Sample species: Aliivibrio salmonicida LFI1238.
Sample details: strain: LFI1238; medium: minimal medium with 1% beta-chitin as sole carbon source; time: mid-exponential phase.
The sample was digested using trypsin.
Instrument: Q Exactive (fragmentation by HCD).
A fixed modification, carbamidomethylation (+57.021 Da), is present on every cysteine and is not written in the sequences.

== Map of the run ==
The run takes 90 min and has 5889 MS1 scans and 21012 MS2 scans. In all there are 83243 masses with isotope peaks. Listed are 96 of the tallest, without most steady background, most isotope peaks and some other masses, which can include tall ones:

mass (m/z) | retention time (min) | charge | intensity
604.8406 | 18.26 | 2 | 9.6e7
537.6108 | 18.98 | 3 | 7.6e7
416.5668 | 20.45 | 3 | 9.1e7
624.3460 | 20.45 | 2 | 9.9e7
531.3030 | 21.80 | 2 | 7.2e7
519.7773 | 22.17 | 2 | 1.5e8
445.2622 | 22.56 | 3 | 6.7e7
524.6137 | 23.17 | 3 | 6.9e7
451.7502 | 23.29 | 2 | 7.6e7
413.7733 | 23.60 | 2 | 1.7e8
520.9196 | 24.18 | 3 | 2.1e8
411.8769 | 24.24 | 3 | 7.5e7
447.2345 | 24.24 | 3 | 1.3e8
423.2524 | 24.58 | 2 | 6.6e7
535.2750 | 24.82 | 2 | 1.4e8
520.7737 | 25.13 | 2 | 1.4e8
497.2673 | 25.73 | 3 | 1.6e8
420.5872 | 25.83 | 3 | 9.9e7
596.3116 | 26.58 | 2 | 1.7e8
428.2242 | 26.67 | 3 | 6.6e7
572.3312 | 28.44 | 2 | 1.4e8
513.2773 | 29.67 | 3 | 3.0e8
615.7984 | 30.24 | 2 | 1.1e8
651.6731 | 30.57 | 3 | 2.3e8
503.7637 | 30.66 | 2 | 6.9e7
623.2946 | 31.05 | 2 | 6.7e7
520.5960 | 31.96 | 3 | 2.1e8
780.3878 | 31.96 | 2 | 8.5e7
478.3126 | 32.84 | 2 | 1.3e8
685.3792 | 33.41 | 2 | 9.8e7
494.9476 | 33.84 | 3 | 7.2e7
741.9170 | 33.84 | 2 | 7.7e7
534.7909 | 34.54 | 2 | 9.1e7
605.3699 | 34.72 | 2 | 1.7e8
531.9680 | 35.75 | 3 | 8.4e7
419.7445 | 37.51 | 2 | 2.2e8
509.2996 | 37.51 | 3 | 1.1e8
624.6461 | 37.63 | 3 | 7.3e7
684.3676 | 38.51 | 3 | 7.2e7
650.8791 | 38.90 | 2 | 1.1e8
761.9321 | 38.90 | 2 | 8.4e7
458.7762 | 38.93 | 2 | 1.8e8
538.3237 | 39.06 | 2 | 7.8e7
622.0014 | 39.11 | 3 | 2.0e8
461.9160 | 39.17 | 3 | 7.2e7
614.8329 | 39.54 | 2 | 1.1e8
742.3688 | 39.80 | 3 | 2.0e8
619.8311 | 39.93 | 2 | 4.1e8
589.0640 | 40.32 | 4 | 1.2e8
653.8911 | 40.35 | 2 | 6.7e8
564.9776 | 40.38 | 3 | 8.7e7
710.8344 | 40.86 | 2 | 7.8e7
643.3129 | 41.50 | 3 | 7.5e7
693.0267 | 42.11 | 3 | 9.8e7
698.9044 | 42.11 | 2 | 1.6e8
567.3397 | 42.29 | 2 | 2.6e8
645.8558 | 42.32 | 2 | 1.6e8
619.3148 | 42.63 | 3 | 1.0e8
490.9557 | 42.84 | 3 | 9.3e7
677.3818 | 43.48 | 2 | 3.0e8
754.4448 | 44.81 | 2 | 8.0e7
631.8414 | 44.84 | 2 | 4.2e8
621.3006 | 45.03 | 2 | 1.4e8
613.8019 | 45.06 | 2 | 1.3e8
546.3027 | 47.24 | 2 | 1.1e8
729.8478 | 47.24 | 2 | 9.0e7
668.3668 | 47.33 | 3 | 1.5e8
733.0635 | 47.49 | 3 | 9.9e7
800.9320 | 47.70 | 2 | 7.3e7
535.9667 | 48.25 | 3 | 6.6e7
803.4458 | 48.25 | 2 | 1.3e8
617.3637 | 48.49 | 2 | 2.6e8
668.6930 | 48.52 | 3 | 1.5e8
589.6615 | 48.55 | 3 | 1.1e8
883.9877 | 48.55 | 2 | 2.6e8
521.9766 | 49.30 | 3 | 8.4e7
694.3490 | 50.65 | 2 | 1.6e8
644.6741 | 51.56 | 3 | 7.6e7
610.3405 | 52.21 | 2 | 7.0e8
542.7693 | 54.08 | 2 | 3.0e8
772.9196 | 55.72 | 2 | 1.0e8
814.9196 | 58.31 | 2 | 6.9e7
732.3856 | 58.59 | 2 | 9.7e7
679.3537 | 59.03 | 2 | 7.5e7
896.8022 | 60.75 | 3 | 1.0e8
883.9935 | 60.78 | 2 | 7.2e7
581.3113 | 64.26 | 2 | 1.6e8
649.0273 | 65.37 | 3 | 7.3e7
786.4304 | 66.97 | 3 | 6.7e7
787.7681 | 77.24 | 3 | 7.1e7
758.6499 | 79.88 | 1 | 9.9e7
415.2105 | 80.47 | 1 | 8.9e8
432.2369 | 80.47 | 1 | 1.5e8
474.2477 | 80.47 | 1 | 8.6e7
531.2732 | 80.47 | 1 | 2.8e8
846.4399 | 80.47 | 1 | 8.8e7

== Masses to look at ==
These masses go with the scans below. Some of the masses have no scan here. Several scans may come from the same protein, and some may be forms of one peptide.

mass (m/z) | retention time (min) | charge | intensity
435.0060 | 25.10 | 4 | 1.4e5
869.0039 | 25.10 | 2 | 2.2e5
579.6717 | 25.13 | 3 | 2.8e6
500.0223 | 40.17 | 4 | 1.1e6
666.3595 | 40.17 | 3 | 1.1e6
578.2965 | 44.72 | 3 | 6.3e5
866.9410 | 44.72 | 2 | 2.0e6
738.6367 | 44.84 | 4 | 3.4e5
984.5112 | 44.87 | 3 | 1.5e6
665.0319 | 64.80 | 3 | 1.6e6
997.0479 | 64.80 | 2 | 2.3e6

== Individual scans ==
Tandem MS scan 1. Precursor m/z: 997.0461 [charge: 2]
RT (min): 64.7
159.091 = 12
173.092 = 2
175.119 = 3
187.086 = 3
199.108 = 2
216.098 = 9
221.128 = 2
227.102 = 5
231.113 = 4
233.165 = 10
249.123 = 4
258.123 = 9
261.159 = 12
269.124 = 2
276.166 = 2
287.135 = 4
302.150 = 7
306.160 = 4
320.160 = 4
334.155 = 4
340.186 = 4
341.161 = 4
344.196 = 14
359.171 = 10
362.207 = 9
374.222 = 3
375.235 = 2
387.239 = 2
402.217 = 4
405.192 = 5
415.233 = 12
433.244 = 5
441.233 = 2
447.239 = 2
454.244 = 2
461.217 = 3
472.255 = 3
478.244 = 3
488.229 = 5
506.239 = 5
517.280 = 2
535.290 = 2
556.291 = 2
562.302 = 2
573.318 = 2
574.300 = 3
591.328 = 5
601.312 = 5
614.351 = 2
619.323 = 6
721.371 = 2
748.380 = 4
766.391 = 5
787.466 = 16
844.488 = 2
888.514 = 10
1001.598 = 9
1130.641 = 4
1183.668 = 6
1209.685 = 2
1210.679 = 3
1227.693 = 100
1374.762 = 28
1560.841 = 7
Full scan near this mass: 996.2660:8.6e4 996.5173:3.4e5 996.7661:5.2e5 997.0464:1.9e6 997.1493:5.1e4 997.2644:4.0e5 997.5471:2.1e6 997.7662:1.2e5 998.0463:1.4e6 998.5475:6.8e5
Assignments: 175.119 [y1 +R], 276.166 [y2 +T], 375.235 [y3 +V], 787.466 [y7], 888.514 [y8 +T], 1001.598 [y9 +L], 1130.641 [y10 +E], 1227.693 [y11 +P], 614.351 [y11++], 1374.762 [y12 +F], 1560.841 [y13 +W], 261.159 [b2 +LF], 362.207 [b3 +T], 433.244 [b4 +A], 619.323 [b5 +W], 766.391 [b6 +F], 1209.685 [y11-H2O], 344.196 [b3-H2O], 415.233 [b4-H2O], 601.312 [b5-H2O], 748.380 [b6-H2O], 233.165 [a2], 591.328 [a5], 173.092 [int TA], 199.108 [int TP], 221.128 [int FT-CO], 227.102 [int PE], 231.113 [int FT-H2O], 249.123 [int FT], 258.123 [int AW], 302.150 [int FTA-H2O], 306.160 [int WF-CO], 320.160 [int FTA], 334.155 [int WF], 340.186 [int PEL], 341.161 [int TAW-H2O], 359.171 [int TAW], 405.192 [int AWF], 441.233 [int PELT], 506.239 [int FTAW], 159.091 [immonium W], 1210.679 [y11-H2O iso1]
First choice: LFTAWFPELTPTTLVTR
Confidence: 0.99

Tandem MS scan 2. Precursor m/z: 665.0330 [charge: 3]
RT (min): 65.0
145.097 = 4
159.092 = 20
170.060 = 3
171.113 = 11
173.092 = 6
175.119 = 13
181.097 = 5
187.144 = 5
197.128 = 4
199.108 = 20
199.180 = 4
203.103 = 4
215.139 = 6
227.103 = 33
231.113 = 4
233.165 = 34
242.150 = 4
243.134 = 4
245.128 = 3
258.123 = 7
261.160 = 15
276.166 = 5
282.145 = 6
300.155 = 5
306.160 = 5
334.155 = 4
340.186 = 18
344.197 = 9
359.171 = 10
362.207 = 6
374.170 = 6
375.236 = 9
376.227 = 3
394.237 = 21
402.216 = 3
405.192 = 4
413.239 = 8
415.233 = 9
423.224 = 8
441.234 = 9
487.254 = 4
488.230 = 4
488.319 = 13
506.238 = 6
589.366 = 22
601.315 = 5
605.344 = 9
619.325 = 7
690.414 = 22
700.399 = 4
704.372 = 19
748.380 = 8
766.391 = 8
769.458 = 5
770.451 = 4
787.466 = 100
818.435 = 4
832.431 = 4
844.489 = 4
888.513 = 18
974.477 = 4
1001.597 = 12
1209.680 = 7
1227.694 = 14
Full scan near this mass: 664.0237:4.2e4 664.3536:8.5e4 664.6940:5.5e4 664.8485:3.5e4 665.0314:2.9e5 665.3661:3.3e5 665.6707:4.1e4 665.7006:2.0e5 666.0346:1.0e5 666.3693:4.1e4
The same neutral mass as scan 1, at another charge and at about the same time. The peaks in common include that scan's b6, y1, y2, y3, y7, y8, y9 and y11.
Assignments: 175.119 [y1 +R], 276.166 [y2 +T], 375.236 [y3 +V], 488.319 [y4 +L], 589.366 [y5 +T], 690.414 [y6 +T], 787.466 [y7 +P], 394.237 [y7++], 888.513 [y8 +T], 1001.597 [y9 +L], 1227.694 [y11 +PE], 261.160 [b2 +LF], 362.207 [b3 +T], 619.325 [b5 +AW], 766.391 [b6 +F], 769.458 [y7-H2O], 1209.680 [y11-H2O], 605.344 [y11-H2O++], 344.197 [b3-H2O], 415.233 [b4-H2O], 601.315 [b5-H2O], 748.380 [b6-H2O], 974.477 [b8-H2O], 233.165 [a2], 145.097 [int TA-CO], 171.113 [int TP-CO], 173.092 [int TA], 181.097 [int TP-H2O], 187.144 [int LT-CO], 197.128 [int LT-H2O], 199.108 [int TP], 203.103 [int TT], 215.139 [int LT], 227.103 [int PE], 243.134 [int EL], 245.128 [int FP], 258.123 [int AW], 282.145 [int TPT-H2O], 300.155 [int TPT], 306.160 [int WF-CO], 334.155 [int WF], 340.186 [int PEL], 359.171 [int TAW], 374.170 [int FPE], 405.192 [int AWF], 413.239 [int LTPT], 441.234 [int PELT], 487.254 [int FPEL], 506.238 [int FTAW], 159.092 [immonium W]
First choice: LFTAWFPELTPTTLVTR
Confidence: 0.99

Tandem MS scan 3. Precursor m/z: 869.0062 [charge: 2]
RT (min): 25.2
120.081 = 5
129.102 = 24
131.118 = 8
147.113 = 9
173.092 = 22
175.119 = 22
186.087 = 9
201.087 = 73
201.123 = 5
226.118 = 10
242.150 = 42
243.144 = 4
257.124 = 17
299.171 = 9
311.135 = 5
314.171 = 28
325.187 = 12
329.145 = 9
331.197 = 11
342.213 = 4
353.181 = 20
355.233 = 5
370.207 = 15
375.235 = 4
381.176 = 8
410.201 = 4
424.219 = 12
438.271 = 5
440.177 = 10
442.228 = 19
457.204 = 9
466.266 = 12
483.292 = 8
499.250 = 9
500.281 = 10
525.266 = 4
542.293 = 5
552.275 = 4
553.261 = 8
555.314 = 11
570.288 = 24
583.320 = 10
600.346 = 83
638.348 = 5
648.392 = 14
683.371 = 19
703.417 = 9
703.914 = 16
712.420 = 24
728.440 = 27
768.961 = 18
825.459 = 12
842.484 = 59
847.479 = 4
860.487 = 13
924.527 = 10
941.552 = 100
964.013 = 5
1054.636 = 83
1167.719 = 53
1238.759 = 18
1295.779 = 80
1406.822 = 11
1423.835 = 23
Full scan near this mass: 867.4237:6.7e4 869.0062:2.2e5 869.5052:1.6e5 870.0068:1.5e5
Assignments: 175.119 [y1 +R], 375.235 [y3 +SL], 600.346 [y5 +PQ], 728.440 [y6 +K], 842.484 [y7 +N], 941.552 [y8 +V], 1054.636 [y9 +I], 1167.719 [y10 +L], 1238.759 [y11 +A], 1295.779 [y12 +G], 648.392 [y12++], 1423.835 [y13 +Q], 712.420 [y13++], 768.961 [y14++ +I], 201.087 [b2 +AE], 314.171 [b3 +I], 442.228 [b4 +Q], 499.250 [b5 +G], 570.288 [b6 +A], 683.371 [b7 +L], 583.320 [y5-NH3], 825.459 [y7-NH3], 924.527 [y8-NH3], 1406.822 [y13-NH3], 703.417 [y13-H2O++], 703.914 [y13-NH3++], 424.219 [b4-H2O], 552.275 [b6-H2O], 553.261 [b6-NH3], 173.092 [a2], 542.293 [a6], 860.487 [precursor-NH3++], 186.087 [int QG], 201.123 [int SL], 226.118 [int PQ], 242.150 [int IQ], 243.144 [int NK], 257.124 [int QGA], 299.171 [int IQG], 342.213 [int VNK], 355.233 [int GALI], 370.207 [int IQGA]
First choice: AEIQGALIVNKPQSLR
Confidence: 0.99

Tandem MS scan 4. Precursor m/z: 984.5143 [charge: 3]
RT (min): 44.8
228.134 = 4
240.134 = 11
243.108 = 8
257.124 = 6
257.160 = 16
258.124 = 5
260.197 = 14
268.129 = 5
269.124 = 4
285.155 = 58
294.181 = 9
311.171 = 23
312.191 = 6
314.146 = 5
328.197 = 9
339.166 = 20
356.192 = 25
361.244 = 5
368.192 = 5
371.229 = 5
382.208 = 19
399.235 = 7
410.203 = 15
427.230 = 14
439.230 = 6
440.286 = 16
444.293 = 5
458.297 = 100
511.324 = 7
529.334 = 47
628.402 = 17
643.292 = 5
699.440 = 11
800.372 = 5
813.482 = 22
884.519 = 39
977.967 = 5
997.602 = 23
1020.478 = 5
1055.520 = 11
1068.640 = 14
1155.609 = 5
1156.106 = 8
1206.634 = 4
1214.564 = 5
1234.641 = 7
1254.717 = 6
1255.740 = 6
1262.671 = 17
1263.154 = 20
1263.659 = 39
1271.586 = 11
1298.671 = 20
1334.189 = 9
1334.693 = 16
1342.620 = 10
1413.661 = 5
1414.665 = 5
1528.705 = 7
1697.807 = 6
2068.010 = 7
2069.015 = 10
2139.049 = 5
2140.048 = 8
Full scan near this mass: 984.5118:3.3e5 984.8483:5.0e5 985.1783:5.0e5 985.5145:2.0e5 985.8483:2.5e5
Assignments: 260.197 [y2 +LK], 361.244 [y3 +T], 458.297 [y4 +P], 529.334 [y5 +A], 628.402 [y6 +V], 699.440 [y7 +A], 813.482 [y8 +N], 884.519 [y9 +A], 997.602 [y10 +I], 1068.640 [y11 +A], 1254.717 [y12 +W], 1155.609 [y22++], 1234.641 [y24++ +GT], 1263.154 [y25++ +G], 1298.671 [y26++ +A], 1334.189 [y27++ +A], 285.155 [b3 +GNL], 356.192 [b4 +A], 427.230 [b5 +A], 1055.520 [b12], 1697.807 [b18], 977.967 [b20++ +WA], 2068.010 [b21 +I], 2139.049 [b22 +A], 440.286 [y4-H2O], 511.324 [y5-H2O], 268.129 [b3-NH3], 339.166 [b4-NH3], 410.203 [b5-NH3], 257.160 [a3], 328.197 [a4], 399.235 [a5], 228.134 [int NL], 257.124 [int ANA], 258.124 [int WA], 294.181 [int PTL-H2O], 312.191 [int PTL], 643.292 [int PLSETD], 1156.106 [y22++ iso1], 1263.659 [y25++ iso1], 1334.693 [y27++ iso1], 2069.015 [b21 iso1], 2140.048 [b22 iso1]
First choice: GNLAAGGTGEARPLSETDWAIANAVAPTLK
Confidence: 0.99

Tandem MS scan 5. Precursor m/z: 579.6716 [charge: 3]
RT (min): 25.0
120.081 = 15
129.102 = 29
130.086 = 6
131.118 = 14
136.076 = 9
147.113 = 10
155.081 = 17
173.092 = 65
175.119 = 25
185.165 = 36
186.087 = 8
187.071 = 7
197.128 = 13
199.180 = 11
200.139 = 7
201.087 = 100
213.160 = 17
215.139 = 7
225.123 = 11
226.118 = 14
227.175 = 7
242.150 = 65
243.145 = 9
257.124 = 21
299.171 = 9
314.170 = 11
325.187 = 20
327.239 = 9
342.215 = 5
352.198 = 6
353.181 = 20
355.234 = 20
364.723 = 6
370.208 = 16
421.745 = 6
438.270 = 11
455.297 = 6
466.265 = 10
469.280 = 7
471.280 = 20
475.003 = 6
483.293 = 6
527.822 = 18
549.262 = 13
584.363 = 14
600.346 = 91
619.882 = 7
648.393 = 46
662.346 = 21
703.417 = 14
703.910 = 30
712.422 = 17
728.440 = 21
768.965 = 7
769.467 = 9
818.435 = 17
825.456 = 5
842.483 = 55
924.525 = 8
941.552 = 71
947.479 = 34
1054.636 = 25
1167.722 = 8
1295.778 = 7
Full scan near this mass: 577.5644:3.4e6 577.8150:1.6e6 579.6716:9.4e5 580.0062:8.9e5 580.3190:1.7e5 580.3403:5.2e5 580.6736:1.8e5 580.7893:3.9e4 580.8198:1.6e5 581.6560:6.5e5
The same neutral mass as scan 3, in a different charge state and at about the same time. The peaks in common include that scan's y7, y8, y9, y10, y12, y12++, y13++ and y14++.
Assignments: 175.119 [y1 +R], 600.346 [y5], 728.440 [y6 +K], 364.723 [y6++], 842.483 [y7 +N], 421.745 [y7++], 941.552 [y8 +V], 471.280 [y8++], 1054.636 [y9 +I], 527.822 [y9++], 1167.722 [y10 +L], 584.363 [y10++], 619.882 [y11++ +A], 1295.778 [y12 +G], 648.393 [y12++], 712.422 [y13++ +Q], 768.965 [y14++ +I], 201.087 [b2 +AE], 314.170 [b3 +I], 243.145 [y4-H2O++], 825.456 [y7-NH3], 924.525 [y8-NH3], 703.417 [y13-H2O++], 703.910 [y13-NH3++], 173.092 [a2], 185.165 [int IV-CO], 186.087 [int QG], 199.180 [int LI-CO], 213.160 [int IV], 226.118 [int PQ], 227.175 [int LI], 242.150 [int IQ], 257.124 [int QGA], 299.171 [int IQG], 342.215 [int VNK], 355.234 [int GALI], 370.208 [int IQGA], 455.297 [int IVNK], 769.467 [y14++ iso1]
First choice: AEIQGALIVNKPQSLR
Confidence: 0.99

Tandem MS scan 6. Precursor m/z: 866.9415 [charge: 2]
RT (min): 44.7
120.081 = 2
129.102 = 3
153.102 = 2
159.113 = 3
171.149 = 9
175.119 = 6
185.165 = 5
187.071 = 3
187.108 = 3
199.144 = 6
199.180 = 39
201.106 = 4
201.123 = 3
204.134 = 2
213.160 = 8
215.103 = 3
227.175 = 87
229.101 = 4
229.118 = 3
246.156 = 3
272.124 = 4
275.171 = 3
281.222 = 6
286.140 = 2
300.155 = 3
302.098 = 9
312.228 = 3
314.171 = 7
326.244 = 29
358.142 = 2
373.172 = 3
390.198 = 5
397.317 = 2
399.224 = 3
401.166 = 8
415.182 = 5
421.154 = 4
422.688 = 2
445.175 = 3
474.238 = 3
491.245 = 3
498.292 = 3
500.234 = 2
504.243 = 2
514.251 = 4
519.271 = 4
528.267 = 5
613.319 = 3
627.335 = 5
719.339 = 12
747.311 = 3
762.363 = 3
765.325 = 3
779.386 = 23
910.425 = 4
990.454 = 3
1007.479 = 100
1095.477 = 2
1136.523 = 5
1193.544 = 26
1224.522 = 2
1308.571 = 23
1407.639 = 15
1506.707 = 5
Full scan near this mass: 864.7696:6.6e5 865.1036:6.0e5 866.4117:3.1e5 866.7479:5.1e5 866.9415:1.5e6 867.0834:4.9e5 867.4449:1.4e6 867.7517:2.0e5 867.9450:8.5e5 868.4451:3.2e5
Assignments: 175.119 [y1 +R], 246.156 [y2 +A], 519.271 [y4 +CL], 779.386 [y6 +PY], 910.425 [y7 +M], 1007.479 [y8 +P], 504.243 [y8++], 1136.523 [y9 +E], 1193.544 [y10 +G], 1308.571 [y11 +D], 1407.639 [y12 +V], 1506.707 [y13 +V], 227.175 [b2 +IL], 326.244 [b3 +V], 762.363 [y6-NH3], 990.454 [y8-NH3], 199.180 [a2], 171.149 [int VV-CO], 185.165 [int LV-CO], 187.071 [int GE], 187.108 [int VD-CO], 199.144 [int VV], 201.106 [int PM-CO], 213.160 [int LV], 215.103 [int VD], 229.101 [int PM], 272.124 [int VDG], 302.098 [int DGE], 312.228 [int LVV], 314.171 [int VVD], 358.142 [int EPM], 401.166 [int VDGE], 421.154 [int PYC]
First choice: ILVVDGEPMPYCLAR
Confidence: 0.99

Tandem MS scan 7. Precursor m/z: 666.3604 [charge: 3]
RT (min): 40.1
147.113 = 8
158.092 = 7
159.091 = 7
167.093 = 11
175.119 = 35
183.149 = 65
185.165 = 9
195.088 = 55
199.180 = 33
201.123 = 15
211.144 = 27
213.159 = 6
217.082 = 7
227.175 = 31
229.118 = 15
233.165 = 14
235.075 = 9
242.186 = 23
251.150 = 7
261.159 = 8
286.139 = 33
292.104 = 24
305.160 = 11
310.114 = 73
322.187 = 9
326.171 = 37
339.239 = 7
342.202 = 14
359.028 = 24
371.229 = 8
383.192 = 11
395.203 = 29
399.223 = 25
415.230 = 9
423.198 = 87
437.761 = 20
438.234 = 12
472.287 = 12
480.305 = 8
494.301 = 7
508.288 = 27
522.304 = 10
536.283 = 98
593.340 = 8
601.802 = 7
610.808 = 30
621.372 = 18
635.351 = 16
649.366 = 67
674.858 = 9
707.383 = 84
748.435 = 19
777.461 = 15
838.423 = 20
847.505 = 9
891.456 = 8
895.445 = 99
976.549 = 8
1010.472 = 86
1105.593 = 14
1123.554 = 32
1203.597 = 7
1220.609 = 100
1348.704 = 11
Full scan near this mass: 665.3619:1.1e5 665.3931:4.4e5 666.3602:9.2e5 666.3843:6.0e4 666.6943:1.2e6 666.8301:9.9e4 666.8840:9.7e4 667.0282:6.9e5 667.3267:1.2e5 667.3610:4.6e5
Assignments: 175.119 [y1 +R], 322.187 [y2 +F], 522.304 [y4 +SI], 593.340 [y5 +A], 707.383 [y7 +GG], 838.423 [y8 +M], 895.445 [y9 +G], 1010.472 [y10 +D], 1123.554 [y11 +L], 1220.609 [y12 +P], 610.808 [y12++], 1348.704 [y13 +K], 674.858 [y13++], 195.088 [b2 +HG], 310.114 [b3 +D], 423.198 [b4 +I], 536.283 [b5 +I], 649.366 [b6 +L], 777.461 [b7 +K], 437.761 [b8++ +P], 494.301 [b9++ +L], 158.092 [y1-NH3], 305.160 [y2-NH3], 601.802 [y12-H2O++], 292.104 [b3-H2O], 167.093 [a2], 395.203 [a4], 508.288 [a5], 621.372 [a6], 183.149 [int PL-CO], 199.180 [int II-CO], 201.123 [int SI], 211.144 [int PL], 227.175 [int II], 229.118 [int DI], 233.165 [int IF-CO], 242.186 [int LK], 261.159 [int IF], 286.139 [int GDI], 326.171 [int PLD], 339.239 [int LKP], 342.202 [int DII], 383.192 [int PLDG], 399.223 [int GDII]
First choice: HGDIILKPLDGMGGASIFR
Confidence: 0.99

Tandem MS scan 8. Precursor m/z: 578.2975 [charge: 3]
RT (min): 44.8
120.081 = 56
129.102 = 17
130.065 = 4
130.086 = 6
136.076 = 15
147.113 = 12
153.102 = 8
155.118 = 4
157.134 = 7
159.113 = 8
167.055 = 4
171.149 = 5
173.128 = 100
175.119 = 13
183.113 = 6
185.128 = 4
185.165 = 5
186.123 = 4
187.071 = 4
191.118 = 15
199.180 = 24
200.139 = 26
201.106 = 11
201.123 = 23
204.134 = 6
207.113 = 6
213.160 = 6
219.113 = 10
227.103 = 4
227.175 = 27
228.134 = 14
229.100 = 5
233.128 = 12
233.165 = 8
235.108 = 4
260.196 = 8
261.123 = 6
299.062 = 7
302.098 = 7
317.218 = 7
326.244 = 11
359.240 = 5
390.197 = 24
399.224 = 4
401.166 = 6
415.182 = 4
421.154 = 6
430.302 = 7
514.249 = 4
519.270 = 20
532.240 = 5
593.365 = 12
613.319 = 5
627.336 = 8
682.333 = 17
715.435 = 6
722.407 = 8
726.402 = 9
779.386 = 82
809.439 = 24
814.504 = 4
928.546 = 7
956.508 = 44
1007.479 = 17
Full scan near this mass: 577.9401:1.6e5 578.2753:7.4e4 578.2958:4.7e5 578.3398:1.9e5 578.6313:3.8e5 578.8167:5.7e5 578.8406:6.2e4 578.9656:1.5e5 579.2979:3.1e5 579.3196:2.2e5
The same neutral mass as scan 6, in a different charge state and at about the same time. Recurring here: scan 6's b2, b3, y1, y4, y6 and y8.
Assignments: 175.119 [y1 +R], 359.240 [y3 +LA], 519.270 [y4 +C], 682.333 [y5 +Y], 779.386 [y6 +P], 390.197 [y6++], 1007.479 [y8 +PM], 227.175 [b2 +IL], 326.244 [b3 +V], 726.402 [b7], 199.180 [a2], 302.098 [int DGE], 401.166 [int VDGE], 421.154 [int PYC], 136.076 [immonium Y]
First choice: ILVVDGEPMPYCLAR
Confidence: 0.99
Probably co-isolated: SIFSEYGLLK (2+), giving 147.113 [y1], 201.123 [b2], 260.196 [y2], 430.302 [y4], 593.365 [y5], 722.407 [y6], 809.439 [y7], 956.508 [y8]

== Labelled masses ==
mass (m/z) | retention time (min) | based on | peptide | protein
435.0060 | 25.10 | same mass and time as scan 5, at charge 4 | AEIQGALIVNKPQSLR | gshB
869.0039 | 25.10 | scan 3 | AEIQGALIVNKPQSLR | gshB
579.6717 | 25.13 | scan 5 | AEIQGALIVNKPQSLR | gshB
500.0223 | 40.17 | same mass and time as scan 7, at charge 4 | HGDIILKPLDGMGGASIFR | gshB
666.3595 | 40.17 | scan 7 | HGDIILKPLDGMGGASIFR | gshB
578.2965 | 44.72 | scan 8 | ILVVDGEPMPYCLAR | gshB
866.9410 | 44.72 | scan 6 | ILVVDGEPMPYCLAR | gshB
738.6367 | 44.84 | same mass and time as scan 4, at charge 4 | GNLAAGGTGEARPLSETDWAIANAVAPTLK | gshB
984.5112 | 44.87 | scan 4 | GNLAAGGTGEARPLSETDWAIANAVAPTLK | gshB
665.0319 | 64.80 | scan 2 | LFTAWFPELTPTTLVTR | gshB
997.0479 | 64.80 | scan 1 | LFTAWFPELTPTTLVTR | gshB

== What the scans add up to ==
- Scans 1, 2, 3, 4, 5, 6, 7 and 8: 5 peptides of Glutathione synthetase (gshB, B6EMV4). These scans cover residues 115-130, 136-152, 164-182, 221-235 and 244-273 of its 328 residues.